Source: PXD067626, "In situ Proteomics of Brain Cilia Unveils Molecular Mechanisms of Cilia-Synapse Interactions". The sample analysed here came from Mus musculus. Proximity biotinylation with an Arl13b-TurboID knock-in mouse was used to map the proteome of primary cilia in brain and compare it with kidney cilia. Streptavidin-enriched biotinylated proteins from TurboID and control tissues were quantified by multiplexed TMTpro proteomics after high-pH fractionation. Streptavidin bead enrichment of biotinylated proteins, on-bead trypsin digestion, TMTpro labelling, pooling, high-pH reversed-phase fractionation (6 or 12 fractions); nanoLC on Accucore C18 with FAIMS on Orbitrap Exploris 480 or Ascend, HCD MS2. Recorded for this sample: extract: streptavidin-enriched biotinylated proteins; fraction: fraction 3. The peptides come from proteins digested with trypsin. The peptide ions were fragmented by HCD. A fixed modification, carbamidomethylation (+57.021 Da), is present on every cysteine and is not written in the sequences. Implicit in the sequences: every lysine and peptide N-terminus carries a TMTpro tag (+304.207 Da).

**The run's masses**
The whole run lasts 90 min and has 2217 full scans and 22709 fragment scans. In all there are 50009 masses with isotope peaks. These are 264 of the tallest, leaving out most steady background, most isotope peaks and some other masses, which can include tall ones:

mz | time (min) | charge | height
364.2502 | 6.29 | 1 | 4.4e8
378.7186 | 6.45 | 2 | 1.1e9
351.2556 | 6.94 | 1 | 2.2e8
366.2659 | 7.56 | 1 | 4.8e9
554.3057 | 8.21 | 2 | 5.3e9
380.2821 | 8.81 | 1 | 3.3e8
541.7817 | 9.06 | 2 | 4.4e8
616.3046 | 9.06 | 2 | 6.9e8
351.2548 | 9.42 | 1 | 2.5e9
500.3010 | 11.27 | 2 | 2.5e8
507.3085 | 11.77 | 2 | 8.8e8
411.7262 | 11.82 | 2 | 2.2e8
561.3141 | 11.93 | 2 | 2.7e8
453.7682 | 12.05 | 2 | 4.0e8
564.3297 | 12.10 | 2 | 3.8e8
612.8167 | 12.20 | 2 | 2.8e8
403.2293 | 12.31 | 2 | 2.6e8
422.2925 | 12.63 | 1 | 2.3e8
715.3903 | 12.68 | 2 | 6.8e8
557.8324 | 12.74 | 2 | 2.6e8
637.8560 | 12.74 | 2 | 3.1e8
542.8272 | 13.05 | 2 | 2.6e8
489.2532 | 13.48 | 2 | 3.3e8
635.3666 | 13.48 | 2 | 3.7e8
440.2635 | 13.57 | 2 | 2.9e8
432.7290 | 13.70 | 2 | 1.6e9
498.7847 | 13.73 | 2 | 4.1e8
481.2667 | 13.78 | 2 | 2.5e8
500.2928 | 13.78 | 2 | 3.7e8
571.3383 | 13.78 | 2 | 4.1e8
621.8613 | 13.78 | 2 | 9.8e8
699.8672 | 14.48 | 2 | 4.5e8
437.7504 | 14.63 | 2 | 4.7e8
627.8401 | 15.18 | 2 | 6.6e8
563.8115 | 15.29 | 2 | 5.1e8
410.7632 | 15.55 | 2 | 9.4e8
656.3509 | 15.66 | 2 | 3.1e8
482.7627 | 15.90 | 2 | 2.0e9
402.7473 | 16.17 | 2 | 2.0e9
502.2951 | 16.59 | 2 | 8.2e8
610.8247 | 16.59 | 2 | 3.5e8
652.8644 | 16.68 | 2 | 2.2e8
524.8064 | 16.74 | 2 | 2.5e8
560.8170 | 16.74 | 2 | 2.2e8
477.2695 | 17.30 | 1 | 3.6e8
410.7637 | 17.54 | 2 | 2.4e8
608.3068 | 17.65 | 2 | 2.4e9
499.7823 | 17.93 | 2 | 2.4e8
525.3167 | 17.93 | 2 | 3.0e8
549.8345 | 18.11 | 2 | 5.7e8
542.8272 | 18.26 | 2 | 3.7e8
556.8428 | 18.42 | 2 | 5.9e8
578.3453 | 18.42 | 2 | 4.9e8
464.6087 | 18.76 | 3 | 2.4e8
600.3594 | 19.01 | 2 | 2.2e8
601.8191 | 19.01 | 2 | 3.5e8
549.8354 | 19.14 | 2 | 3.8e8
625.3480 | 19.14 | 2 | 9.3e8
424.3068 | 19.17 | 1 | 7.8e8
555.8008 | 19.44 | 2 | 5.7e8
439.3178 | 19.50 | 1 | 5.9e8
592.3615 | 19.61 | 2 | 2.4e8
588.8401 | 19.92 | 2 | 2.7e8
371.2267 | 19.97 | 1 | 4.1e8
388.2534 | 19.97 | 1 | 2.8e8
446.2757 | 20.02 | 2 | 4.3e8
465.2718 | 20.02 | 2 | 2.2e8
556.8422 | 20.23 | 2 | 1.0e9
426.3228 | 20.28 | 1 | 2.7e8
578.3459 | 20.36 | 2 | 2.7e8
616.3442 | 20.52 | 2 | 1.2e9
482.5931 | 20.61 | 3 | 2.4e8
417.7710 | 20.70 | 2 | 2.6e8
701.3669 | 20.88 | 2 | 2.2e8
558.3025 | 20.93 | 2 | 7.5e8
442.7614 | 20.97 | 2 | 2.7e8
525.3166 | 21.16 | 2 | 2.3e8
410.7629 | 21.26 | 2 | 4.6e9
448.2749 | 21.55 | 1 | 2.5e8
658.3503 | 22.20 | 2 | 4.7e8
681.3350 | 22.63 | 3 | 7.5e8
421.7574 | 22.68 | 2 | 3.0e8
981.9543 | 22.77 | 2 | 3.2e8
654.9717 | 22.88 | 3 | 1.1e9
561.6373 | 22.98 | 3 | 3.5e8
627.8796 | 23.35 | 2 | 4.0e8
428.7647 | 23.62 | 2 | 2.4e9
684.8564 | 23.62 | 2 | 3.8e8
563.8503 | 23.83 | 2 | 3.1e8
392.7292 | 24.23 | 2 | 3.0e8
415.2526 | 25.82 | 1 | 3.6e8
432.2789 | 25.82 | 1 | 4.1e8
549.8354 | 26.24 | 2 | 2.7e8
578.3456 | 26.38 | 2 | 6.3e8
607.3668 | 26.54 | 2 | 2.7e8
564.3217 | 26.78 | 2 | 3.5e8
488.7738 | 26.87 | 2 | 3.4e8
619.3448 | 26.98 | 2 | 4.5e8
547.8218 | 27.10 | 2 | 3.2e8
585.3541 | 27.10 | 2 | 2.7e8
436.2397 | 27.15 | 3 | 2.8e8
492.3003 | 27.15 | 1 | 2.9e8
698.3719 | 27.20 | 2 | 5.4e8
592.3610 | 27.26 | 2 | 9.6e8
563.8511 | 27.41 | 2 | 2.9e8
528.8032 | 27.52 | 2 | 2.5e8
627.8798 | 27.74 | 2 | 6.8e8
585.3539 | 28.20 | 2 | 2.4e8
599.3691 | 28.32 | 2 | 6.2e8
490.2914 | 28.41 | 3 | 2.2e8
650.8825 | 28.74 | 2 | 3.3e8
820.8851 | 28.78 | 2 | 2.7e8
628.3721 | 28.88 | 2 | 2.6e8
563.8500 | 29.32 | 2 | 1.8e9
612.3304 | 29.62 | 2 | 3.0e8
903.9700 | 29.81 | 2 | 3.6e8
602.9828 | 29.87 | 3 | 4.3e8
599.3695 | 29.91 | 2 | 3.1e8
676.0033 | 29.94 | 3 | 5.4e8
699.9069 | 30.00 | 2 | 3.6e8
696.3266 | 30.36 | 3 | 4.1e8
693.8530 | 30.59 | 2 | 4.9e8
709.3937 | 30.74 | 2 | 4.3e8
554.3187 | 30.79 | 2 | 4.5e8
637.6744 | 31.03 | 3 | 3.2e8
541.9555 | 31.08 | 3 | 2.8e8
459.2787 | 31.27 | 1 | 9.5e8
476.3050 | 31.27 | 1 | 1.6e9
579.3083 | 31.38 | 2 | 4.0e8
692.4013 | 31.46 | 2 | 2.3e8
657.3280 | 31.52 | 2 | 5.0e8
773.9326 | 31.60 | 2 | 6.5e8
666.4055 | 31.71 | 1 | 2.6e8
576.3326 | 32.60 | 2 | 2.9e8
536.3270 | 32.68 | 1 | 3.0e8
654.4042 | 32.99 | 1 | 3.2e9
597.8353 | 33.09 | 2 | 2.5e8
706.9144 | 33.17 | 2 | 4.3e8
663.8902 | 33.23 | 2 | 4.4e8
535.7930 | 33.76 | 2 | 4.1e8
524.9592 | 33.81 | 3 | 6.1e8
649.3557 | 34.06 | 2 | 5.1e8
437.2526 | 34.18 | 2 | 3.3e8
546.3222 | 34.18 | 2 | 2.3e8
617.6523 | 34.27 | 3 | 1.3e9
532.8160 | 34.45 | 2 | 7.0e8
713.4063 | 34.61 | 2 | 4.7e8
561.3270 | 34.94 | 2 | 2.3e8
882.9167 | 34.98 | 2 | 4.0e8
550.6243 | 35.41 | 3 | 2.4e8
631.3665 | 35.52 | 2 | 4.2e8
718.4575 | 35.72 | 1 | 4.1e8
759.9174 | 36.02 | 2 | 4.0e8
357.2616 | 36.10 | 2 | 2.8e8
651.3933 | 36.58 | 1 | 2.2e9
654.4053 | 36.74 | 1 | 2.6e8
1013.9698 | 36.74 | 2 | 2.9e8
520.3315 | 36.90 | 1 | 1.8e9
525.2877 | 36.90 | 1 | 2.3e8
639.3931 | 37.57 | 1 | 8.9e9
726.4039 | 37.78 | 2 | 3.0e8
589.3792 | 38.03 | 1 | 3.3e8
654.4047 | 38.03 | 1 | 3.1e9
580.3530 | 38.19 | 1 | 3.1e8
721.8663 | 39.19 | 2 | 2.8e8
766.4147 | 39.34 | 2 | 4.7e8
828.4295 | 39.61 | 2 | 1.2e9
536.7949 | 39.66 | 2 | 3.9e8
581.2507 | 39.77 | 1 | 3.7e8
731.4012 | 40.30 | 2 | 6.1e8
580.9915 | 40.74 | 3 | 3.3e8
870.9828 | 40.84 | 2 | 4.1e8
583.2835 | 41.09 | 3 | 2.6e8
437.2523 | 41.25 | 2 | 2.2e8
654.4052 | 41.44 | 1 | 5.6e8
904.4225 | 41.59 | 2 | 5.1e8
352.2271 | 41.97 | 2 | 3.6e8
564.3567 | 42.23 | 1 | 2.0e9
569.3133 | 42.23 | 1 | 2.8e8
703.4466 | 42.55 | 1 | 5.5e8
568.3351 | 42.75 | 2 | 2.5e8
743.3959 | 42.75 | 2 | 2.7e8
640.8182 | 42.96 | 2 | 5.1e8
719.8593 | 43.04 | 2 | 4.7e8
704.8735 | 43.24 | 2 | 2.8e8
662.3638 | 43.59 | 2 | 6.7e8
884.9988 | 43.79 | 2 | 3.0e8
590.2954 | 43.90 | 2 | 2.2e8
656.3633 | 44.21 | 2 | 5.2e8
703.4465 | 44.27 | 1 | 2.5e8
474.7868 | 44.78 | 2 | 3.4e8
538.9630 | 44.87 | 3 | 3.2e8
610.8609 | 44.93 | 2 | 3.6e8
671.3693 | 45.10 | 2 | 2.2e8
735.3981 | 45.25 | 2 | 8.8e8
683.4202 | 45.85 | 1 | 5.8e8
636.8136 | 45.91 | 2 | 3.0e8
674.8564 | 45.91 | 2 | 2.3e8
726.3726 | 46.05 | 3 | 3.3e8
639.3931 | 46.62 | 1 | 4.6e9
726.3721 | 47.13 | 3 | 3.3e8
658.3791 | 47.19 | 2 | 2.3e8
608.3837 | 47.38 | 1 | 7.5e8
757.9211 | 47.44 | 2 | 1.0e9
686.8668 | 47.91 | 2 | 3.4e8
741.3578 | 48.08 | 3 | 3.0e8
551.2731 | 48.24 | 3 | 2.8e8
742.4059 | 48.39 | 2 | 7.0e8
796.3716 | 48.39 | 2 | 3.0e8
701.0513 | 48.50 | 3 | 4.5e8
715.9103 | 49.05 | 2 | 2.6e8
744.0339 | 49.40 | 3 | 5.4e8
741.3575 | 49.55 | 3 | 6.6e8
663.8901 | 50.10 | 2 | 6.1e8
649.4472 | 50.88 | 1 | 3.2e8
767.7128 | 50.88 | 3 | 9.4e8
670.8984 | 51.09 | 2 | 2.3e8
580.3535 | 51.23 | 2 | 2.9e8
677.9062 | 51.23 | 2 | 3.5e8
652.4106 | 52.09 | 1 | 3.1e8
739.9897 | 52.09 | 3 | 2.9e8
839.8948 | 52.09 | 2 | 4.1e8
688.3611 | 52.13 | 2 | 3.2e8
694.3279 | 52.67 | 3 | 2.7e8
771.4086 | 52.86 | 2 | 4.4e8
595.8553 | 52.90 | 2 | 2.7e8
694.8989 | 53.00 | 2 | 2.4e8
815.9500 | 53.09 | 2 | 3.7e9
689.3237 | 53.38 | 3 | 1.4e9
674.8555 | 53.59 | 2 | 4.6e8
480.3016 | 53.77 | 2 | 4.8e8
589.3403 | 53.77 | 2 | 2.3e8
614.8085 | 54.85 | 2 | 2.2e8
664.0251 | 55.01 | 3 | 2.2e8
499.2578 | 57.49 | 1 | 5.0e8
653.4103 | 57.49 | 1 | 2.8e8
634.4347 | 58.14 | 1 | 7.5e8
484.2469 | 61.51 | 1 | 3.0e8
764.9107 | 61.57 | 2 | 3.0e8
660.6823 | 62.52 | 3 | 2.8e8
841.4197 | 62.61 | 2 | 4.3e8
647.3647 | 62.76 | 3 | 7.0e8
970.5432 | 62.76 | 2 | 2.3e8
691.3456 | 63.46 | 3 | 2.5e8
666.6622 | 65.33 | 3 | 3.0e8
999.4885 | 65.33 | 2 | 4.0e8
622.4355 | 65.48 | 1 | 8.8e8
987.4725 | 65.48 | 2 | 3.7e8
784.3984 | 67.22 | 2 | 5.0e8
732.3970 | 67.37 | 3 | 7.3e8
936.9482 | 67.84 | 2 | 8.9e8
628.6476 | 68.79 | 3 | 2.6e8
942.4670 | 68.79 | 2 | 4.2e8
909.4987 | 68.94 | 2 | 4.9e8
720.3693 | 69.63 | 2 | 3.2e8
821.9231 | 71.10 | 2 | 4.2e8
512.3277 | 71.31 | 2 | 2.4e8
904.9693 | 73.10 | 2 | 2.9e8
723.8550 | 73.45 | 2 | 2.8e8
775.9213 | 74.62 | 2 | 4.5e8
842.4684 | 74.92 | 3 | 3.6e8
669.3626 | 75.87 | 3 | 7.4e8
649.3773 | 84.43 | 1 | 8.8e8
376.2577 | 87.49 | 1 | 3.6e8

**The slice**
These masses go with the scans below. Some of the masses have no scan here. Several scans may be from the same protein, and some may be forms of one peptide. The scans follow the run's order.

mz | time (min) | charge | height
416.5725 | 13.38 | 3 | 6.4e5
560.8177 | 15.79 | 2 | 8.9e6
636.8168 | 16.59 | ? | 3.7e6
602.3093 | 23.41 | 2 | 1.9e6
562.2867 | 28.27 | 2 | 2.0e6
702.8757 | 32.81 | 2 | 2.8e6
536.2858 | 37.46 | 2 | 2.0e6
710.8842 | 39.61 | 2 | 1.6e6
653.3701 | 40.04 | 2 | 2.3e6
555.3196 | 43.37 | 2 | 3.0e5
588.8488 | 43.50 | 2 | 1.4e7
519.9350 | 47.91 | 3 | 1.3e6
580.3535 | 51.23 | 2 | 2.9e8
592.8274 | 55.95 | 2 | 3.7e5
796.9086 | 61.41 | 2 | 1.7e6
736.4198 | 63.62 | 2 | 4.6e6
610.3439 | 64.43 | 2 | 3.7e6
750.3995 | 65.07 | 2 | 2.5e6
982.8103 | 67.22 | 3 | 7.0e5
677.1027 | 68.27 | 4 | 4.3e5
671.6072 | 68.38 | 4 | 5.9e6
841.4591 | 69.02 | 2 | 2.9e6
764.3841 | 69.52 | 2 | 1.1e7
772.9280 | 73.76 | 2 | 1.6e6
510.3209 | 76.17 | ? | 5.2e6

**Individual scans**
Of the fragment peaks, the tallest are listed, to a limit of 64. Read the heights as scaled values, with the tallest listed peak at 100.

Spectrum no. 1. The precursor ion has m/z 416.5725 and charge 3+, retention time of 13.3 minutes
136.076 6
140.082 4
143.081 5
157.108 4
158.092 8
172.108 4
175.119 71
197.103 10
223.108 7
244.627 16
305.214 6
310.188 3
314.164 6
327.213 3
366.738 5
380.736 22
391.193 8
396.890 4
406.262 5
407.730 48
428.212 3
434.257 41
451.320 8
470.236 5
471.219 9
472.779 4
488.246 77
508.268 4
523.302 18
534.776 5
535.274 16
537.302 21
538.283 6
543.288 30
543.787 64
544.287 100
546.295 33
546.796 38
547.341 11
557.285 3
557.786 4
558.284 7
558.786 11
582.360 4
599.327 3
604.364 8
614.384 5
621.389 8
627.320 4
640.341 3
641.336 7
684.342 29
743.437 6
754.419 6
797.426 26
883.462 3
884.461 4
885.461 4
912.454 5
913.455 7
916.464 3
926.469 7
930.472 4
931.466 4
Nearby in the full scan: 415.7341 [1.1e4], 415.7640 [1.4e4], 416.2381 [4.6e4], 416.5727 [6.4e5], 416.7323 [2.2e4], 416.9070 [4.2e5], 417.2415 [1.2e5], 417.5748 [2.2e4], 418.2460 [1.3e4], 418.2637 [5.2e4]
Assigned peaks: 175.119 [y1], 391.193 [y3], 488.246 [y4], 244.627 [y4 2+], 407.730 [y7 2+], 434.257 [b1], 547.341 [b2], 604.364 [b3], 380.736 [b4 2+], 472.779 [b6 2+], 537.302 [b7 2+], 157.108 [y1-H2O], 158.092 [y1-NH3], 470.236 [y4-H2O], 471.219 [y4-NH3], 627.320 [y5-NH3], 314.164 [y5-NH3 2+], 684.342 [y6-NH3], 797.426 [y7-NH3], 743.437 [b4-NH3], 406.262 [a1], 327.213 [int. LGR], 305.214 [tag ion]
What it could be:
  ELGRPSER (prob. 0.99)
Source protein: Myotubularin-related protein 5 (Sbf1, Q6ZPE2)

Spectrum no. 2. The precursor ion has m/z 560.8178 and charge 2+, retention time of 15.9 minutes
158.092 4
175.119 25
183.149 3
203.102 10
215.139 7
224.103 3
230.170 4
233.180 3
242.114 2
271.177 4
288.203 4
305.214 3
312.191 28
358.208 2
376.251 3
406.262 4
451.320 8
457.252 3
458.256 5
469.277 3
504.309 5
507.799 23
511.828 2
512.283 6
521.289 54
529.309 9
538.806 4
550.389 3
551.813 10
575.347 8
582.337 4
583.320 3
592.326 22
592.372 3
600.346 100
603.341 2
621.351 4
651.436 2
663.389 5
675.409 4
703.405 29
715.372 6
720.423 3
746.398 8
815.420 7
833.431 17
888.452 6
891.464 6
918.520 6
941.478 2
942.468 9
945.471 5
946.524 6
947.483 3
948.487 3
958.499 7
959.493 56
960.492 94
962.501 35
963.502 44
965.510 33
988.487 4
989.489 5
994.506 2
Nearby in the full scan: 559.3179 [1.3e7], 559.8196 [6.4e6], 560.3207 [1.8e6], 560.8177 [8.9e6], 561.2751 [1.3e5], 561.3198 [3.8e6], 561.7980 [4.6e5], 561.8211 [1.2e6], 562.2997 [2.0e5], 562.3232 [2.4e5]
Assigned peaks: 175.119 [y1], 288.203 [y2], 529.309 [y5], 600.346 [y6], 715.372 [y7], 406.262 [b1], 521.289 [b2], 592.326 [b3], 746.398 [b5], 833.431 [b6], 946.524 [b7], 158.092 [y1-NH3], 271.177 [y2-NH3], 358.208 [y3-NH3], 512.283 [y5-NH3], 582.337 [y6-H2O], 583.320 [y6-NH3], 815.420 [b6-H2O], 918.520 [a7], 551.813 [precursor-H2O 2+], 224.103 [int. PGS-H2O], 242.114 [int. PGS], 305.214 [tag ion]
What it could be:
  TDAPGSIR (prob. 0.99)
Source protein: Nucleoside diphosphate kinase homolog 7 (Nme7, Q9QXL8)

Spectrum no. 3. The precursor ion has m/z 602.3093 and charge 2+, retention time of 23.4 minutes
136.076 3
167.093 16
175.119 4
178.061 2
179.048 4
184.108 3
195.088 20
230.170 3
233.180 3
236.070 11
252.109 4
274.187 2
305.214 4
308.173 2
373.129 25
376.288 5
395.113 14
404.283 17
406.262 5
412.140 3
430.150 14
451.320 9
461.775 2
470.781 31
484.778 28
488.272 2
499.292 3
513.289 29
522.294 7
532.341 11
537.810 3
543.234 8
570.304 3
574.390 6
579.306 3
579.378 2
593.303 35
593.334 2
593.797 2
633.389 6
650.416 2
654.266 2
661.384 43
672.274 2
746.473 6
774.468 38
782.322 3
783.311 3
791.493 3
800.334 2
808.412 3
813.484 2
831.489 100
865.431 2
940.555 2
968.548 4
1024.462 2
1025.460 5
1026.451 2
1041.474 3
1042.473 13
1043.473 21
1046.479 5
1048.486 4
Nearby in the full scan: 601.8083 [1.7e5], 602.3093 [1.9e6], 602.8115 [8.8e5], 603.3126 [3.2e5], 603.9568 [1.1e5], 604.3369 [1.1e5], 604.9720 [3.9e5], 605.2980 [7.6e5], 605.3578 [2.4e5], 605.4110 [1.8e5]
Assigned peaks: 179.048 [y1], 236.070 [y2], 373.129 [y3], 430.150 [y4], 543.234 [y5], 672.274 [y6], 800.334 [y7], 404.283 [b1], 532.341 [b2], 661.384 [b3], 774.468 [b4], 831.489 [b5], 968.548 [b6], 484.778 [b6 2+], 513.289 [b7 2+], 412.140 [y4-H2O], 654.266 [y6-H2O], 782.322 [y7-H2O], 783.311 [y7-NH3], 813.484 [b5-H2O], 376.288 [a1], 633.389 [a3], 746.473 [a4], 940.555 [a6], 593.303 [precursor-H2O 2+], 593.797 [precursor-NH3 2+], 167.093 [int. GH-CO], 195.088 [int. GH], 252.109 [int. GHG], 308.173 [int. LGH], 305.214 [tag ion]
What it could be:
  VQELGHGC (prob. 0.99)
Source protein: Talin-1 (Tln1, P26039)

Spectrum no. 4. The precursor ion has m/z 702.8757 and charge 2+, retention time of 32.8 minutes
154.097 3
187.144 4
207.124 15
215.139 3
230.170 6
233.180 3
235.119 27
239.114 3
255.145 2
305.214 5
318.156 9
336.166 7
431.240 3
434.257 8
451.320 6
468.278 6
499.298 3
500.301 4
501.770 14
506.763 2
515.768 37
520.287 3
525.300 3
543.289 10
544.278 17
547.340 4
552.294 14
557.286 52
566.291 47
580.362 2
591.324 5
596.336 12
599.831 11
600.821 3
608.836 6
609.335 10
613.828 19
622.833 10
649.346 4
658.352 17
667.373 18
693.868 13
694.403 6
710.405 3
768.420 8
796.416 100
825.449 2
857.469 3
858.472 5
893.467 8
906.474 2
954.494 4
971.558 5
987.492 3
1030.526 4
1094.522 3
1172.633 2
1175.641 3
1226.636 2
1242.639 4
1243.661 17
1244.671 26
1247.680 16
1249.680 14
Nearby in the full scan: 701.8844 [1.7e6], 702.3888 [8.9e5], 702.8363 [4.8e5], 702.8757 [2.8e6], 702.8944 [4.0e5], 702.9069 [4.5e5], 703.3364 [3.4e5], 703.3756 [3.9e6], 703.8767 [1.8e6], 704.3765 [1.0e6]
Assigned peaks: 609.335 [y6], 468.278 [b1], 525.300 [b2], 596.336 [b3], 667.373 [b4], 796.416 [b5], 893.467 [b6], 1030.526 [b7], 515.768 [b7 2+], 566.291 [b8 2+], 622.833 [b9 2+], 658.352 [b10 2+], 591.324 [y6-H2O], 506.763 [b7-H2O 2+], 557.286 [b8-H2O 2+], 613.828 [b9-H2O 2+], 649.346 [b10-H2O 2+], 768.420 [a5], 693.868 [precursor-H2O 2+], 187.144 [int. TI-CO], 207.124 [int. PH-CO], 215.139 [int. TI], 235.119 [int. PH], 239.114 [int. HT], 318.156 [int. PHT-H2O], 336.166 [int. PHT], 520.287 [int. PHTIA], 305.214 [tag ion]
What it could be:
  YGAAEPHTIAA (prob. 0.99)
Source protein: NEDD8-activating enzyme E1 regulatory subunit (Nae1, Q8VBW6)

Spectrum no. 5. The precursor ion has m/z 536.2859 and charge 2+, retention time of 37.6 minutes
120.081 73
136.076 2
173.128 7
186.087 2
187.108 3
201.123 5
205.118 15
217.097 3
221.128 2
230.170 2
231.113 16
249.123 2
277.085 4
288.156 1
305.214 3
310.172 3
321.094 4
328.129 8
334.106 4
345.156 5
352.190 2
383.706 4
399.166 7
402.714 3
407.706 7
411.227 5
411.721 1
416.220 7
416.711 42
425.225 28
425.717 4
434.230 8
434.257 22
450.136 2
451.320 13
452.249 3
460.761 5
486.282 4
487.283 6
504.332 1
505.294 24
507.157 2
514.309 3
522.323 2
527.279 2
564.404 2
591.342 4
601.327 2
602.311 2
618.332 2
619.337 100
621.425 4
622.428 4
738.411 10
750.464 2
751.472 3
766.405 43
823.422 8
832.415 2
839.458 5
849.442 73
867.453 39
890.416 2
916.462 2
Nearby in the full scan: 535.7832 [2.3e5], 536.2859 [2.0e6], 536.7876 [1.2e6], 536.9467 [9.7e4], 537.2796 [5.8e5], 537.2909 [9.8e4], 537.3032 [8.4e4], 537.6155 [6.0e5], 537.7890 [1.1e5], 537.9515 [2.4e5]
Assigned peaks: 205.118 [y2], 434.257 [b1], 505.294 [b2], 619.337 [b3], 766.405 [b4], 867.453 [b5], 187.108 [y2-H2O], 288.156 [y3-H2O], 487.283 [b2-H2O], 601.327 [b3-H2O], 602.311 [b3-NH3], 849.442 [b5-H2O], 591.342 [a3], 738.411 [a4], 839.458 [a5], 527.279 [precursor-H2O 2+], 173.128 [int. TV-CO], 186.087 [int. AN], 201.123 [int. TV], 221.128 [int. FT-CO], 231.113 [int. FT-H2O], 249.123 [int. FT], 120.081 [immonium F], 305.214 [tag ion]
What it could be:
  EANFTVS (prob. 0.95)
Source protein: Eukaryotic initiation factor 4A-III (Eif4a3, Q91VC3)

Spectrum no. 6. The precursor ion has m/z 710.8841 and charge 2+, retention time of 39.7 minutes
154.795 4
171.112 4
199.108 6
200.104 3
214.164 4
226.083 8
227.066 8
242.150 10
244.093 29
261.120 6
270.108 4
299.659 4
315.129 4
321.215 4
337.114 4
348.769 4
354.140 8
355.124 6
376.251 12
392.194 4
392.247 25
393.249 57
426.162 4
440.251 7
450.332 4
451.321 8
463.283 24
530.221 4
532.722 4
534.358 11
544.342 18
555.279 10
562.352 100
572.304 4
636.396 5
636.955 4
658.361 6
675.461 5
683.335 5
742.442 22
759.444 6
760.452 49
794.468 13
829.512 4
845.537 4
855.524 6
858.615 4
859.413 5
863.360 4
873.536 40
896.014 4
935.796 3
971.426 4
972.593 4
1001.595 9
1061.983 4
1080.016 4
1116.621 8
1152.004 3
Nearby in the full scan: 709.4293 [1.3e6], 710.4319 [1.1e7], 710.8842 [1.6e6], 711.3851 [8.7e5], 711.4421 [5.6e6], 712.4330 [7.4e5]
Assigned peaks: 859.413 [y8], 376.251 [b1], 463.283 [b2], 562.352 [b3], 760.452 [b5], 873.536 [b6], 1001.595 [b7], 1116.621 [b8], 530.221 [y5-H2O], 544.342 [b3-H2O], 742.442 [b5-H2O], 855.524 [b6-H2O], 534.358 [a3], 845.537 [a6], 171.112 [int. PT-CO], 199.108 [int. PT], 200.104 [int. QA], 242.150 [int. IQ], 244.093 [int. QD], 315.129 [int. DQA], 440.251 [int. PTIQ], 555.279 [int. PTIQD], 683.335 [int. PTIQDQ]
What it could be:
  ASVPTIQDQAS (prob. 0.99)
Source protein: Talin-1 (Tln1, P26039)

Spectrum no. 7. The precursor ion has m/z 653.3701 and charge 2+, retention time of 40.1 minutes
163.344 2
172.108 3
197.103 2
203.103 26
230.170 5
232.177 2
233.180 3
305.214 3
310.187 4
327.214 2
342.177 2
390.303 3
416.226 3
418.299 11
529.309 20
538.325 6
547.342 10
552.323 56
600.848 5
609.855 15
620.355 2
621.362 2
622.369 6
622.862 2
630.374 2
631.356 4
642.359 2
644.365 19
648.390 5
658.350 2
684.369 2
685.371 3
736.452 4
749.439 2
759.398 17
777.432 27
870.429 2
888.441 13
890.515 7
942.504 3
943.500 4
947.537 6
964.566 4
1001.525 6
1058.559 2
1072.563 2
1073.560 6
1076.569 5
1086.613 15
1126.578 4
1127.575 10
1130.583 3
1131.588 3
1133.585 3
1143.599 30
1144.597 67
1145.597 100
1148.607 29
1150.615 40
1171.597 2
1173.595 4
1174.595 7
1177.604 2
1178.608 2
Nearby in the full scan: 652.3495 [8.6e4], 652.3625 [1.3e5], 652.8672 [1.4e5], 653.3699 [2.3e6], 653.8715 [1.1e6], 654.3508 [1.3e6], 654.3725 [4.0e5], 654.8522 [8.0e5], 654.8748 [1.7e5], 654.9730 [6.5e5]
Assigned peaks: 203.103 [y2], 416.226 [y4], 529.309 [y5], 658.350 [y6], 759.398 [y7], 888.441 [y8], 418.299 [b1], 547.342 [b2], 648.390 [b3], 777.432 [b4], 890.515 [b5], 947.537 [b6], 552.323 [b7 2+], 600.848 [b8 2+], 342.177 [y3-NH3], 870.429 [y8-H2O], 630.374 [b3-H2O], 1086.613 [b7-NH3], 390.303 [a1], 749.439 [a4], 644.365 [precursor-H2O 2+], 327.214 [int. LGR], 305.214 [tag ion]
What it could be:
  LETELGRPS (prob. 0.99)
Source protein: Myotubularin-related protein 5 (Sbf1, Q6ZPE2)

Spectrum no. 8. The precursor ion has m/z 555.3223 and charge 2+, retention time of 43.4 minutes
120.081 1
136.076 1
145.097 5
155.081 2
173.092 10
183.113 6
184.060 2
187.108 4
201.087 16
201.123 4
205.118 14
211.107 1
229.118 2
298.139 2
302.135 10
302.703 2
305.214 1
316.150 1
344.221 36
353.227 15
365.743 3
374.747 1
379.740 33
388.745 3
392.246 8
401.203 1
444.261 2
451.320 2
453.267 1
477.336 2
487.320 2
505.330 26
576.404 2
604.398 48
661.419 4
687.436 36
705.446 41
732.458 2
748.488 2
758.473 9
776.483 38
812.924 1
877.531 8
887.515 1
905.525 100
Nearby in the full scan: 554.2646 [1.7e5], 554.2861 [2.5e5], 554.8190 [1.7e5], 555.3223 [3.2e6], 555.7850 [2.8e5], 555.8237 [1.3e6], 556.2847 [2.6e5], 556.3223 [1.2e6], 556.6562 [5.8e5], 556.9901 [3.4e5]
Assigned peaks: 205.118 [y2], 392.246 [b1], 505.330 [b2], 604.398 [b3], 705.446 [b4], 776.483 [b5], 905.525 [b6], 187.108 [y2-H2O], 316.150 [y3-H2O], 487.320 [b2-H2O], 687.436 [b4-H2O], 758.473 [b5-H2O], 887.515 [b6-H2O], 477.336 [a2], 576.404 [a3], 748.488 [a5], 877.531 [a6], 145.097 [int. TA-CO], 155.081 [int. TA-H2O], 173.092 [int. TA], 183.113 [int. VT-H2O], 201.087 [int. AE], 201.123 [int. VT], 211.107 [int. EV-H2O], 229.118 [int. EV], 302.135 [int. TAE], 401.203 [int. VTAE], 305.214 [tag ion]
What it could be:
  SIVTAEVS (prob. 0.99)
Source protein: Trafficking protein particle complex subunit 6B (Trappc6b, Q9D289)

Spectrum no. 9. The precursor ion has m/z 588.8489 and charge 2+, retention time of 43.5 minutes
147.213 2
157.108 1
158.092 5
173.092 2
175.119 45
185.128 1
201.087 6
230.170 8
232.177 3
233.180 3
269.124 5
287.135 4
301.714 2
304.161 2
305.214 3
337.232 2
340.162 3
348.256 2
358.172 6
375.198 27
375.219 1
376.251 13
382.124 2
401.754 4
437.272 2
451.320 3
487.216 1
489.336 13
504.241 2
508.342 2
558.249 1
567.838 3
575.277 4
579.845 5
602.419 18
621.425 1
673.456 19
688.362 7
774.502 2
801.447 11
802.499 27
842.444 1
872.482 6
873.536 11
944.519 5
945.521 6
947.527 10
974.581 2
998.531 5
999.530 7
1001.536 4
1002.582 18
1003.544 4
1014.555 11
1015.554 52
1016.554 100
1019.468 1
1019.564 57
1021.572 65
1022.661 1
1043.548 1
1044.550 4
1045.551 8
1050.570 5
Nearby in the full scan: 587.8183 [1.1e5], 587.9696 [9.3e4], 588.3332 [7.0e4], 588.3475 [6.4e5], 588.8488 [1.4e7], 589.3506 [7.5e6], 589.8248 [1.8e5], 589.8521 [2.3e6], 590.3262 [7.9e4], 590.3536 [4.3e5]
Assigned peaks: 175.119 [y1], 304.161 [y2], 375.198 [y3], 504.241 [y4], 575.277 [y5], 688.362 [y6], 801.447 [y7], 376.251 [b1], 489.336 [b2], 602.419 [b3], 673.456 [b4], 802.499 [b5], 873.536 [b6], 1002.582 [b7], 157.108 [y1-H2O], 158.092 [y1-NH3], 287.135 [y2-NH3], 358.172 [y3-NH3], 487.216 [y4-NH3], 558.249 [y5-NH3], 348.256 [a1], 774.502 [a5], 974.581 [a7], 579.845 [precursor-H2O 2+], 305.214 [tag ion]
What it could be:
  ALLAEAER (prob. 0.99)
Source protein: Alpha-soluble NSF attachment protein (Napa, Q9DB05)

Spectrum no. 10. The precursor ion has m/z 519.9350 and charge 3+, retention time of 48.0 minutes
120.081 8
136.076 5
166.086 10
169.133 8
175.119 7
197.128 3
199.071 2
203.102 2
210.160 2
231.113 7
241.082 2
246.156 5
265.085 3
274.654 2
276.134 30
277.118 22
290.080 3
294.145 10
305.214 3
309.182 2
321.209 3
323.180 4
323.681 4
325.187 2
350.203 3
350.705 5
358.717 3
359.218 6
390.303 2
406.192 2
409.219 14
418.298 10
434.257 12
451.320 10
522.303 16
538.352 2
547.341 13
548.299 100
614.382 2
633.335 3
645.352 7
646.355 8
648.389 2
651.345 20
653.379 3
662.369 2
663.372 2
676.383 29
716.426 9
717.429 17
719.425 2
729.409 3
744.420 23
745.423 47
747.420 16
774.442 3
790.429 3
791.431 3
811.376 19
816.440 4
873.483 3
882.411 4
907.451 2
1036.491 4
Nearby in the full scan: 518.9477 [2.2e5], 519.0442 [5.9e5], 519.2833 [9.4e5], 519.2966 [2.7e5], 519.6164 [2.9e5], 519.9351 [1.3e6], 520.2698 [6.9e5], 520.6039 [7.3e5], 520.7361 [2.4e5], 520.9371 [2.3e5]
Assigned peaks: 175.119 [y1], 246.156 [y2], 409.219 [y3], 522.303 [y4], 651.345 [y5], 811.376 [y6], 406.192 [y6 2+], 882.411 [y7], 418.298 [b1], 547.341 [b2], 676.383 [b3], 747.420 [b4], 907.451 [b5], 1036.491 [b6], 633.335 [y5-H2O], 729.409 [b4-H2O], 390.303 [a1], 648.389 [a3], 719.425 [a4], 136.076 [immonium Y], 305.214 [tag ion]
What it could be:
  IEEACEIYAR (prob. 0.99)
Source protein: Alpha-soluble NSF attachment protein (Napa, Q9DB05)

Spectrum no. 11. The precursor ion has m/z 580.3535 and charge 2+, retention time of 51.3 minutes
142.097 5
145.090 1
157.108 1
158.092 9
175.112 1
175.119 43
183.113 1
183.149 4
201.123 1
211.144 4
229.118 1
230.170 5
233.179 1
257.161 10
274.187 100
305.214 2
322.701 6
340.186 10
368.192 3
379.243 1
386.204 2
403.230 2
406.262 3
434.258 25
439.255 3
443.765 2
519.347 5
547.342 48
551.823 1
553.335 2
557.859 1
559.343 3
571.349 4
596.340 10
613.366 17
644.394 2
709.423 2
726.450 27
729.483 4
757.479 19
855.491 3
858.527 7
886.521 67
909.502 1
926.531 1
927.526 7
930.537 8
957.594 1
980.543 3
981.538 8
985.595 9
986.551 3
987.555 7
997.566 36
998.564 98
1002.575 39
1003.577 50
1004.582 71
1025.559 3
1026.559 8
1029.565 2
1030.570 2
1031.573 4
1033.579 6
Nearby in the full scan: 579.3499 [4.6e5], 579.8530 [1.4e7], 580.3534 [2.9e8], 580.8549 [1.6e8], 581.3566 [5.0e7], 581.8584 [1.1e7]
Assigned peaks: 175.119 [y1], 274.187 [y2], 403.230 [y3], 613.366 [y5], 726.450 [y6], 434.258 [b1], 547.342 [b2], 644.394 [b3], 757.479 [b4], 886.521 [b5], 985.595 [b6], 157.108 [y1-H2O], 158.092 [y1-NH3], 257.161 [y2-NH3], 386.204 [y3-NH3], 596.340 [y5-NH3], 709.423 [y6-NH3], 406.262 [a1], 519.347 [a2], 729.483 [a4], 858.527 [a5], 957.594 [a6], 571.349 [precursor-H2O 2+], 183.149 [int. IP-CO], 201.123 [int. EV-CO], 211.144 [int. IP], 229.118 [int. EV], 340.186 [int. PLE], 439.255 [int. PLEV], 305.214 [tag ion]
What it could be:
  EIPLEVR (prob. 0.90)
Source protein: Chondroitin sulfate proteoglycan 5 (Cspg5, Q71M36) (or a close relative)

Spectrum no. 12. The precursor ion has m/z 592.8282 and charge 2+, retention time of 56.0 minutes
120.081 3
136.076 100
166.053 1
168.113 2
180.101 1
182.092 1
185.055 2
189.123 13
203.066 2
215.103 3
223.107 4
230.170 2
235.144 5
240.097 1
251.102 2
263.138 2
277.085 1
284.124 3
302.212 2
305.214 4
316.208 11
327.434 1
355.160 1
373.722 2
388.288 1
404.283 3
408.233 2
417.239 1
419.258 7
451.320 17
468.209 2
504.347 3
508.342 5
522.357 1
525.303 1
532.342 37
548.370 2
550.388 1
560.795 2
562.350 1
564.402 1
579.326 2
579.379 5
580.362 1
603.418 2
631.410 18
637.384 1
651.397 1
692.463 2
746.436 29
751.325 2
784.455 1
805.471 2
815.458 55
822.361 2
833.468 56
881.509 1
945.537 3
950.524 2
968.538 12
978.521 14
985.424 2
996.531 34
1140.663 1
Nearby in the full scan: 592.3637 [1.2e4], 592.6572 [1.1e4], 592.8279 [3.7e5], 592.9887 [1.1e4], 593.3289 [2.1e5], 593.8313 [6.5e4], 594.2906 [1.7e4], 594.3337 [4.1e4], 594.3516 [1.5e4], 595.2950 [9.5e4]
Assigned peaks: 189.123 [y2], 419.258 [b1], 532.342 [b2], 631.410 [b3], 746.436 [b4], 833.468 [b5], 996.531 [b6], 815.458 [b5-H2O], 978.521 [b6-H2O], 504.347 [a2], 603.418 [a3], 805.471 [a5], 968.538 [a6], 185.055 [int. DS-H2O], 203.066 [int. DS], 215.103 [int. VD], 223.107 [int. SY-CO], 235.144 [int. YV-CO], 251.102 [int. SY], 263.138 [int. YV], 136.076 [immonium Y], 305.214 [tag ion]
What it could be:
  NLVDSYVA (prob. 0.99)
Source protein: Dynamin-2 (Dnm2, P39054)

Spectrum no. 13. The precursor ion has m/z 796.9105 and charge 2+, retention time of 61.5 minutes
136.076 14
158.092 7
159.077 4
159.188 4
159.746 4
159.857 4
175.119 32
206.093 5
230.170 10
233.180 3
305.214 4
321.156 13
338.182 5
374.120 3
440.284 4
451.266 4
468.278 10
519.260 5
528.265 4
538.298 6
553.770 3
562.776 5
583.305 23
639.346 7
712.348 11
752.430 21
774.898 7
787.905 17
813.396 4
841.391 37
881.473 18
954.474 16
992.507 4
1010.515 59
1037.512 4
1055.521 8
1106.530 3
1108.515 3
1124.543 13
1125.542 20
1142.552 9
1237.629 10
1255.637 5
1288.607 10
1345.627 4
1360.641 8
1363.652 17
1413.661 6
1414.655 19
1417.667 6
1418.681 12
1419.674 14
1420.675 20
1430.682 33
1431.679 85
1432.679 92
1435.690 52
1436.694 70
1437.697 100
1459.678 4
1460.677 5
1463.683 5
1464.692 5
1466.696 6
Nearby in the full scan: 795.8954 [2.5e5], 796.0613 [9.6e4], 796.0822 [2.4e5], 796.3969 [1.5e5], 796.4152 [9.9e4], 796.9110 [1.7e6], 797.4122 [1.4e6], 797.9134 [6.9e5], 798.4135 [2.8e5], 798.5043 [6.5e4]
Assigned peaks: 175.119 [y1], 338.182 [y2], 451.266 [y3], 538.298 [y4], 639.346 [y5], 752.430 [y6], 881.473 [y7], 1010.515 [y8], 1125.542 [y9], 468.278 [b1], 583.305 [b2], 712.348 [b3], 841.391 [b4], 954.474 [b5], 1055.521 [b6], 1142.552 [b7], 1255.637 [b8], 158.092 [y1-NH3], 321.156 [y2-NH3], 992.507 [y8-H2O], 1108.515 [y9-NH3], 1037.512 [b6-H2O], 1124.543 [b7-H2O], 1237.629 [b8-H2O], 440.284 [a1], 813.396 [a4], 787.905 [precursor-H2O 2+], 374.120 [int. DEE], 136.076 [immonium Y], 305.214 [tag ion]
What it could be:
  YDEEITSLYR (prob. 0.99)
Source protein: Kinesin heavy chain isoform 5C (Kif5c, P28738)

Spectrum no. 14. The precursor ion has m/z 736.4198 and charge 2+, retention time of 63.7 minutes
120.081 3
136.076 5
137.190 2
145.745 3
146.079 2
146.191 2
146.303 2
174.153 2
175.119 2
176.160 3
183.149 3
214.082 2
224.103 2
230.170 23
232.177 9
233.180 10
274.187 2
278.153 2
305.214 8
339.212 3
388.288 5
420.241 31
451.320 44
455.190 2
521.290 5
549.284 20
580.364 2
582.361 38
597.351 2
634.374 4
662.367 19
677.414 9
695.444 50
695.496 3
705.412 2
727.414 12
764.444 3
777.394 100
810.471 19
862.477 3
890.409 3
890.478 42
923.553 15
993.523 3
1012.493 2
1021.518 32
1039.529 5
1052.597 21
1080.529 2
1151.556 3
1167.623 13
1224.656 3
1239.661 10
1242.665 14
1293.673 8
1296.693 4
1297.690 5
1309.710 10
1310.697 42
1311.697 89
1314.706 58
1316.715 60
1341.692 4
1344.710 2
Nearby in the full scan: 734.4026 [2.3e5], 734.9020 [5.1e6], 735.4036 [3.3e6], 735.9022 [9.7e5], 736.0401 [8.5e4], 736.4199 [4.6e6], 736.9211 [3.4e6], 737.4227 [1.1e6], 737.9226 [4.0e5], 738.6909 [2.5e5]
Assigned peaks: 451.320 [y1], 582.361 [y2], 695.444 [y3], 810.471 [y4], 923.553 [y5], 1052.597 [y6], 420.241 [b1], 549.284 [b2], 662.367 [b3], 777.394 [b4], 890.478 [b5], 1021.518 [b6], 521.290 [a2], 634.374 [a3], 993.523 [a6], 727.414 [precursor-H2O 2+], 305.214 [tag ion]
What it could be:
  DELDIMK (prob. 0.99)
Source protein: Trafficking protein particle complex subunit 6B (Trappc6b, Q9D289)

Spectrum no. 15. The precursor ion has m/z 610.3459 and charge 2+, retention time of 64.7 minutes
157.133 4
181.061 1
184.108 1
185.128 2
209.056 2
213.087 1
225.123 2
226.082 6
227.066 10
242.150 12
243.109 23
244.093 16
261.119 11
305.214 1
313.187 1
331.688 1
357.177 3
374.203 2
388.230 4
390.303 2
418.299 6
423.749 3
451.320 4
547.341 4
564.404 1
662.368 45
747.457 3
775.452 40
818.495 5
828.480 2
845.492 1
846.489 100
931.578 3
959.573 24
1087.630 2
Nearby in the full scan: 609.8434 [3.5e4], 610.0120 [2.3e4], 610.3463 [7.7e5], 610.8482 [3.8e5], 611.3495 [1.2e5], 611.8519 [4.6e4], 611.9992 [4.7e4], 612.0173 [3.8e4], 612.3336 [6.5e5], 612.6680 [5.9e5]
Assigned peaks: 261.119 [y2], 374.203 [y3], 418.299 [b1], 547.341 [b2], 662.368 [b3], 775.452 [b4], 846.489 [b5], 959.573 [b6], 1087.630 [b7], 243.109 [y2-H2O], 244.093 [y2-NH3], 357.177 [y3-NH3], 828.480 [b5-H2O], 390.303 [a1], 747.457 [a4], 818.495 [a5], 931.578 [a6], 157.133 [int. LA-CO], 185.128 [int. LA], 242.150 [int. LQ], 313.187 [int. ALQ], 305.214 [tag ion]
What it could be:
  IEDLALQN (prob. 0.99)
Source protein: Arf-GAP with GTPase, ANK repeat and PH domain-containing protein 3 (Agap3, Q8VHH5)

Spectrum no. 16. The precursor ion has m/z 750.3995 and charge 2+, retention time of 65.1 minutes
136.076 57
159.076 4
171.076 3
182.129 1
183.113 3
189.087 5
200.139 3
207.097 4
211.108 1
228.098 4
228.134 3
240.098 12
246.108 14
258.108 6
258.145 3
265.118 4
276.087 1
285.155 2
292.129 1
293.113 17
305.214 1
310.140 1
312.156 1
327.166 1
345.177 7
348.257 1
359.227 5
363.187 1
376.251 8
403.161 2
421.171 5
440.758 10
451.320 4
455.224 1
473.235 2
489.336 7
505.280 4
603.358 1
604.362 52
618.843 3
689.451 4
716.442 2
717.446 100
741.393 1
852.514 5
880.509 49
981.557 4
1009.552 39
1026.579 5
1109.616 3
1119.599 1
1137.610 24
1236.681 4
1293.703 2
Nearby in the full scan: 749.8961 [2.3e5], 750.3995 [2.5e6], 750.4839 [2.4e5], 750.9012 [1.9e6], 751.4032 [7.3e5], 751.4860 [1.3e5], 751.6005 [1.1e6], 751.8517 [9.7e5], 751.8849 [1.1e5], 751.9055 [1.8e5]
Assigned peaks: 207.097 [y2], 363.187 [y4], 376.251 [b1], 489.336 [b2], 604.362 [b3], 717.446 [b4], 880.509 [b5], 1009.552 [b6], 1137.610 [b7], 1236.681 [b8], 1293.703 [b9], 189.087 [y2-H2O], 246.108 [y3-H2O], 345.177 [y4-H2O], 473.235 [y5-H2O], 1119.599 [b7-H2O], 348.257 [a1], 689.451 [a4], 852.514 [a5], 981.557 [a6], 1109.616 [a7], 741.393 [precursor-H2O 2+], 159.076 [int. GT], 200.139 [int. QV-CO], 228.134 [int. QV], 240.098 [int. EQ-H2O], 258.108 [int. EQ], 258.145 [int. VGT], 265.118 [int. YE-CO], 285.155 [int. QVG], 293.113 [int. YE], 403.161 [int. YEQ-H2O], 421.171 [int. YEQ], 136.076 [immonium Y], 305.214 [tag ion]
What it could be:
  AIDIYEQVGTS (prob. 0.99)
Source protein: Alpha-soluble NSF attachment protein (Napa, Q9DB05)

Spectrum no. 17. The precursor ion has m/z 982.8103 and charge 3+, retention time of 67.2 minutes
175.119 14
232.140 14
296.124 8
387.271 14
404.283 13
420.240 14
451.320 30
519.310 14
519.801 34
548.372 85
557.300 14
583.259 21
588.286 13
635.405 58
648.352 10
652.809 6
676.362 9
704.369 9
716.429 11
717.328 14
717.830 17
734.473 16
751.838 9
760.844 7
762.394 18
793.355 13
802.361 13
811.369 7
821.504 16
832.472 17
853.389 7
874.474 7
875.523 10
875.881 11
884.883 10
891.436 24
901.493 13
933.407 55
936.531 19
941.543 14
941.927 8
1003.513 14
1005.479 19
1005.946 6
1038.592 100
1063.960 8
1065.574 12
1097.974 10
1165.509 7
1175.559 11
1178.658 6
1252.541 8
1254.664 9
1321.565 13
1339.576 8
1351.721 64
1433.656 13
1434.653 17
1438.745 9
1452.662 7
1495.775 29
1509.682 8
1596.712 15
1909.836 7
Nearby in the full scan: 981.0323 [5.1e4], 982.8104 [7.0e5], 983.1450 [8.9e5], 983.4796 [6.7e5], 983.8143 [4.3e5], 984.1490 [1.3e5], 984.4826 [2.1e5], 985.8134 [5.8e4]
Assigned peaks: 451.320 [y1], 548.372 [y2], 635.405 [y3], 734.473 [y4], 821.504 [y5], 936.531 [y6], 1065.574 [y7], 1178.658 [y8], 420.240 [b1], 557.300 [b2], 704.369 [b3], 874.474 [b5], 1003.513 [b6], 1175.559 [b8], 588.286 [b8 2+], 652.809 [b9 2+], 1433.656 [b10], 717.328 [b10 2+], 760.844 [b11 2+], 811.369 [b12 2+], 884.883 [b13 2+], 1005.946 [b15 2+], 1495.775 [y11-H2O], 751.838 [b11-H2O 2+], 802.361 [b12-H2O 2+], 875.881 [b13-H2O 2+], 1097.974 [b17-H2O 2+], 717.830 [b10 2+ isotope], 1434.653 [b10 isotope]
What it could be:
  DHFGLEGDEESTM(+15.99)LEDSVSPK (prob. 0.99)
Source protein: Talin-1 (Tln1, P26039)

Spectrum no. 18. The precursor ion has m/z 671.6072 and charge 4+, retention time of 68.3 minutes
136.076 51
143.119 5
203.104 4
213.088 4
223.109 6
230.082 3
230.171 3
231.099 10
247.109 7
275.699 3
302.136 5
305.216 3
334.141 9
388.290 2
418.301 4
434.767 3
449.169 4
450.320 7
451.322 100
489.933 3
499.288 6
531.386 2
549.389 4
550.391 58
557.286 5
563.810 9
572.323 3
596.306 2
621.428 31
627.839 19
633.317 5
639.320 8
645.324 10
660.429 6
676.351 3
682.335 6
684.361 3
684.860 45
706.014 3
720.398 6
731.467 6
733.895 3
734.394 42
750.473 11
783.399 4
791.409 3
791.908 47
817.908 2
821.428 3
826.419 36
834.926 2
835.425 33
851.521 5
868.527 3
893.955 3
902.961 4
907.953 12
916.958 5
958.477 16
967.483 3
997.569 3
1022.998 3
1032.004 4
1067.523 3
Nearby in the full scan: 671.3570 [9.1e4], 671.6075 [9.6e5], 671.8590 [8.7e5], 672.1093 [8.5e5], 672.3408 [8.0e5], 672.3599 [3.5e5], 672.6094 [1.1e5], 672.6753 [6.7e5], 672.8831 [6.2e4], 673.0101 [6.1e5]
Assigned peaks: 451.322 [y1], 550.391 [y2], 275.699 [y2 2+], 621.428 [y3], 750.473 [y4], 851.521 [y5], 418.301 [b1], 531.386 [b2], 660.429 [b3], 731.467 [b4], 868.527 [b5], 434.767 [b5 2+], 997.569 [b6], 499.288 [b6 2+], 563.810 [b7 2+], 627.839 [b8 2+], 684.860 [b9 2+], 734.394 [b10 2+], 791.908 [b11 2+], 835.425 [b12 2+], 916.958 [b13 2+], 967.483 [b14 2+], 1032.004 [b15 2+], 1067.523 [b16 2+], 834.926 [y12-H2O 2+], 676.351 [b9-NH3 2+], 783.399 [b11-NH3 2+], 826.419 [b12-H2O 2+], 907.953 [b13-H2O 2+], 958.477 [b14-H2O 2+], 1022.998 [b15-H2O 2+], 203.104 [int. TE-CO], 213.088 [int. TE-H2O], 231.099 [int. TE], 302.136 [int. VDS], 136.076 [immonium Y], 305.216 [tag ion]
What it could be:
  LLEAHEEQNVDSYTEAVK (prob. 0.99)
Source protein: Alpha-soluble NSF attachment protein (Napa, Q9DB05)

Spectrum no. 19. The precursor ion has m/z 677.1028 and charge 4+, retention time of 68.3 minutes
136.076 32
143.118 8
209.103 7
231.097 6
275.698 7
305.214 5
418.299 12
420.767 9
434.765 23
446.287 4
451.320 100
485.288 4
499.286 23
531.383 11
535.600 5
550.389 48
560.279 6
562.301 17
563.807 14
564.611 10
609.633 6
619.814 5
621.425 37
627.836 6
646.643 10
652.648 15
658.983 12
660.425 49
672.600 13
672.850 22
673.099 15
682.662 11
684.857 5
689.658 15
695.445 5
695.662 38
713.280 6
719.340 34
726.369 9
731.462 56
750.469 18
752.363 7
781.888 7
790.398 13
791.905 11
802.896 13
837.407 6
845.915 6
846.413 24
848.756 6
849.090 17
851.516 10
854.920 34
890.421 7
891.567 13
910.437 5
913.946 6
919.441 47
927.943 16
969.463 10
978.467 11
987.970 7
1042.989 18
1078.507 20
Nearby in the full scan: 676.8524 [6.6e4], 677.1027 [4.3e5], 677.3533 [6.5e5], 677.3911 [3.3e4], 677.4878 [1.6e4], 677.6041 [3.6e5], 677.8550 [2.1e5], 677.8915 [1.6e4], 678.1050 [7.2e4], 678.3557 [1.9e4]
Against scan 18, the neutral mass is about 21.98 Da heavier. Shared peaks include that scan's b8 2+, b9 2+, y1, y2, y2 2+, y3, y4 and y5. Shifted by that mass, divided by the ion's charge: scan 18's b11 2+ to 802.896, b12 2+ to 846.413, b13 2+ to 927.943, b14 2+ to 978.467, b15 2+ to 1042.989.
Assigned peaks: 451.320 [y1], 550.389 [y2], 275.698 [y2 2+], 621.425 [y3], 750.469 [y4], 851.516 [y5], 619.814 [y8 2+], 726.369 [y10 2+], 790.398 [y11 2+], 854.920 [y12 2+], 919.441 [y13 2+], 987.970 [y14 2+], 658.983 [y14 3+], 682.662 [y15 3+], 418.299 [b1], 531.383 [b2], 660.425 [b3], 731.462 [b4], 434.765 [b5 2+], 499.286 [b6 2+], 563.807 [b7 2+], 627.836 [b8 2+], 684.857 [b9 2+], 802.896 [b11 2+], 846.413 [b12 2+], 927.943 [b13 2+], 978.467 [b14 2+], 1042.989 [b15 2+], 1078.507 [b16 2+], 781.888 [y11-NH3 2+], 845.915 [y12-H2O 2+], 910.437 [y13-H2O 2+], 837.407 [b12-H2O 2+], 969.463 [b14-H2O 2+], 672.600 [precursor-H2O 4+], 672.850 [precursor-NH3 4+], 209.103 [int. AH], 231.097 [int. TE], 136.076 [immonium Y], 305.214 [tag ion], 673.099 [precursor-NH3 4+ isotope]
What it could be:
  LLEAHEEQNVDSYTEAVK with a sodium ion in place of a proton (+21.982 Da); the site is not settled (prob. 0.90)
Source protein: Alpha-soluble NSF attachment protein (Napa, Q9DB05)

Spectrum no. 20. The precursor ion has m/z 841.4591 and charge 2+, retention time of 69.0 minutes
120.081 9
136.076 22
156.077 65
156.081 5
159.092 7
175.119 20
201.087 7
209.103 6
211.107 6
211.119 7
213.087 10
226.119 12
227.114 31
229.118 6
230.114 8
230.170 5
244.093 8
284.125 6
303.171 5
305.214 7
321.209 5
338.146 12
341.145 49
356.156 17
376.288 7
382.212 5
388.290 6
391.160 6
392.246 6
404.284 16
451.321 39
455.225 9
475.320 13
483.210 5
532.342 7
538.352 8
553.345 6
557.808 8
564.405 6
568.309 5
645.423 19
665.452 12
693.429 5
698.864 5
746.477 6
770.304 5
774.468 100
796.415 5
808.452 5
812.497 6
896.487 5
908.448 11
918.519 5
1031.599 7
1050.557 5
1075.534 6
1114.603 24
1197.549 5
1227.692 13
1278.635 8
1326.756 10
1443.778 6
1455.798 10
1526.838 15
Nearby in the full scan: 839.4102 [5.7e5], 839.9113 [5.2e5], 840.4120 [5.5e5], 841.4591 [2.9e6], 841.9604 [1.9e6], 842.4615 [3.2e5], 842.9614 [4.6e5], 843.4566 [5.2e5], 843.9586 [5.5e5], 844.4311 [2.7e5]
Assigned peaks: 156.077 [y1], 227.114 [y2], 356.156 [y3], 455.225 [y4], 568.309 [y5], 908.448 [y8], 1278.635 [y12], 404.284 [b1], 475.320 [b2], 532.342 [b3], 645.423 [b4], 774.468 [b5], 1114.603 [b8], 1227.692 [b9], 1326.756 [b10], 1455.798 [b11], 1526.838 [b12], 209.103 [y2-H2O], 338.146 [y3-H2O], 376.288 [a1], 746.477 [a5], 201.087 [int. EA], 226.119 [int. PQ], 229.118 [int. DL], 244.093 [int. QD], 341.145 [int. PQD], 305.214 [tag ion]
What it could be:
  VAGLEPQDLVEAH (prob. 0.99)
Source protein: NAD-dependent protein deacetylase sirtuin-2 (Sirt2, Q8VDQ8)

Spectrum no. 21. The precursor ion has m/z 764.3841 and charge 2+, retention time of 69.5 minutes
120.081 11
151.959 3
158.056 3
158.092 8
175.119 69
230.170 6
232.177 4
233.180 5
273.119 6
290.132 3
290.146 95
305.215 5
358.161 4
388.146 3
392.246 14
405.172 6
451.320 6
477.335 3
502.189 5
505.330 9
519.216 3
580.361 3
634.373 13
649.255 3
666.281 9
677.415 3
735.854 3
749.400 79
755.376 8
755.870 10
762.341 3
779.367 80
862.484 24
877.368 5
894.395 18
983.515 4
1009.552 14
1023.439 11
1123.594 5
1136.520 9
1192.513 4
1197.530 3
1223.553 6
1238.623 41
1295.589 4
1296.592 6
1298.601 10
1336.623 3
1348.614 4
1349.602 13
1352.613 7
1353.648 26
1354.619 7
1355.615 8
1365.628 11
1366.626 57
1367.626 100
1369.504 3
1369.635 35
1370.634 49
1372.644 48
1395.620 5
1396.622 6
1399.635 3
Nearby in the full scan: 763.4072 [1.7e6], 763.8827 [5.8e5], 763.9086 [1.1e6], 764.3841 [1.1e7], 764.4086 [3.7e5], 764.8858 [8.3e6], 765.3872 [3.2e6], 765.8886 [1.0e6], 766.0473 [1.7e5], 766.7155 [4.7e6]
Assigned peaks: 175.119 [y1], 290.146 [y2], 405.172 [y3], 519.216 [y4], 666.281 [y5], 779.367 [y6], 894.395 [y7], 1023.439 [y8], 1136.520 [y9], 392.246 [b1], 505.330 [b2], 634.373 [b3], 749.400 [b4], 862.484 [b5], 1009.552 [b6], 1123.594 [b7], 1238.623 [b8], 1353.648 [b9], 158.092 [y1-NH3], 273.119 [y2-NH3], 388.146 [y3-NH3], 502.189 [y4-NH3], 649.255 [y5-NH3], 762.341 [y6-NH3], 877.368 [y7-NH3], 1336.623 [b9-NH3], 477.335 [a2], 755.376 [precursor-H2O 2+], 755.870 [precursor-NH3 2+], 358.161 [int. IED], 120.081 [immonium F], 305.215 [tag ion]
What it could be:
  SIEDIFNDDR (prob. 0.99)
Source protein: NEDD8-activating enzyme E1 regulatory subunit (Nae1, Q8VBW6)

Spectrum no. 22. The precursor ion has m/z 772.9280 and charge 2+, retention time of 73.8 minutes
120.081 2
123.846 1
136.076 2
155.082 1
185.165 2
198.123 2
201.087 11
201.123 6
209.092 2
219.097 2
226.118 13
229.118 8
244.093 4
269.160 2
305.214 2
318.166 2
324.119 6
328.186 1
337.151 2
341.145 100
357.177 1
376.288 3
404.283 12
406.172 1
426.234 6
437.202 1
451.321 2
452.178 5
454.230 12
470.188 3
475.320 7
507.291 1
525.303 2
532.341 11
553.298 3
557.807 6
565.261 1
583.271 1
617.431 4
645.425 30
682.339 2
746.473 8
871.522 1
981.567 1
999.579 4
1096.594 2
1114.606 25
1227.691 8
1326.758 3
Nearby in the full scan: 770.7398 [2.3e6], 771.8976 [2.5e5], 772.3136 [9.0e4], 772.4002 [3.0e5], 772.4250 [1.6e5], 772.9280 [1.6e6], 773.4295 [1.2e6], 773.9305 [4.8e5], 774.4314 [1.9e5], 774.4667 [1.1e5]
Relative to scan 20, the neutral mass is about 137.06 Da lighter. Recurring here: scan 20's b1, b2, b3, b4, b8, b9 and b10. Shifted by that mass: that scan's y3 to 219.097 (y2 here), y4 to 318.166 (y3 here).
Assigned peaks: 219.097 [y2], 318.166 [y3], 404.283 [b1], 475.320 [b2], 532.341 [b3], 645.425 [b4], 871.522 [b6], 999.579 [b7], 1114.606 [b8], 1227.691 [b9], 1326.758 [b10], 201.087 [y2-H2O], 981.567 [b7-H2O], 1096.594 [b8-H2O], 376.288 [a1], 617.431 [a4], 328.186 [int. DLV], 341.145 [int. PQD], 357.177 [int. QDL], 454.230 [int. PQDL], 470.188 [int. EPQD], 553.298 [int. PQDLV], 682.339 [int. PQDLVE], 305.214 [tag ion]
What it could be:
  VAGLEPQDLVEA (prob. 0.99)
Source protein: NAD-dependent protein deacetylase sirtuin-2 (Sirt2, Q8VDQ8)

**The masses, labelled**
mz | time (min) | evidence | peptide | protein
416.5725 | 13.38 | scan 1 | ELGRPSER | Sbf1
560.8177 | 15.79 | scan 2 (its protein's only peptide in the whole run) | TDAPGSIR | Nme7 (rests on one peptide)
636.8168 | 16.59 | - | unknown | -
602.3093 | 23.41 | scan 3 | VQELGHGC | Tln1
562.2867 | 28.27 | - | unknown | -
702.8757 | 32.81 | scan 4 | YGAAEPHTIAA | Nae1
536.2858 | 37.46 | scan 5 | EANFTVS | Eif4a3
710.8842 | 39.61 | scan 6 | ASVPTIQDQAS | Tln1
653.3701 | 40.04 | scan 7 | LETELGRPS | Sbf1
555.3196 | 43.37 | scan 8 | SIVTAEVS | Trappc6b
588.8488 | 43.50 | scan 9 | ALLAEAER | Napa
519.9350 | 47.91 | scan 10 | IEEACEIYAR | Napa
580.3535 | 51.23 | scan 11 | EIPLEVR | Cspg5 (or a close relative)
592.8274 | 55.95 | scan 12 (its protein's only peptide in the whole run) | NLVDSYVA | Dnm2 (rests on one peptide)
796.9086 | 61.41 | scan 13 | YDEEITSLYR | Kif5c
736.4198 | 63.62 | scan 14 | DELDIMK | Trappc6b
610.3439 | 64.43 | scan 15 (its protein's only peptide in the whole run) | IEDLALQN | Agap3 (rests on one peptide)
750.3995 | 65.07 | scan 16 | AIDIYEQVGTS | Napa
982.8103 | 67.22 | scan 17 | DHFGLEGDEESTM(+15.99)LEDSVSPK | Tln1
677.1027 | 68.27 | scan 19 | LLEAHEEQNVDSYTEAVK with a sodium ion in place of a proton (+21.982 Da); the site is not settled | Napa
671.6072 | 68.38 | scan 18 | LLEAHEEQNVDSYTEAVK | Napa
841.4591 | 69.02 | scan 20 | VAGLEPQDLVEAH | Sirt2
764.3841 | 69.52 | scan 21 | SIEDIFNDDR | Nae1
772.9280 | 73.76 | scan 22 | VAGLEPQDLVEA | Sirt2
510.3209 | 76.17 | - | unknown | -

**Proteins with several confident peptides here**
- Scans 1 and 7: 2 peptides of Myotubularin-related protein 5 (Sbf1, Q6ZPE2). These scans cover residues 1660-1670 of its 1867 residues.
- Scans 3, 6 and 17: 3 peptides of Talin-1 (Tln1, P26039). These scans cover residues 407-427, 1006-1016 and 1920-1927 of its 2541 residues.
- Scans 4 and 21: 2 peptides of NEDD8-activating enzyme E1 regulatory subunit (Nae1, Q8VBW6). These scans cover residues 284-293 and 485-495 of its 534 residues.
- Scans 8 and 14: 2 peptides of Trafficking protein particle complex subunit 6B (Trappc6b, Q9D289). These scans cover residues 60-66 and 137-144 of its 158 residues.
- Scans 9, 10, 16, 18 and 19: 4 peptides of Alpha-soluble NSF attachment protein (Napa, Q9DB05). These scans cover residues 12-19, 38-47, 181-191 and 247-264 of its 295 residues.
- Scans 20 and 22: 2 peptides of NAD-dependent protein deacetylase sirtuin-2 (Sirt2, Q8VDQ8). These scans cover residues 175-187 of its 389 residues.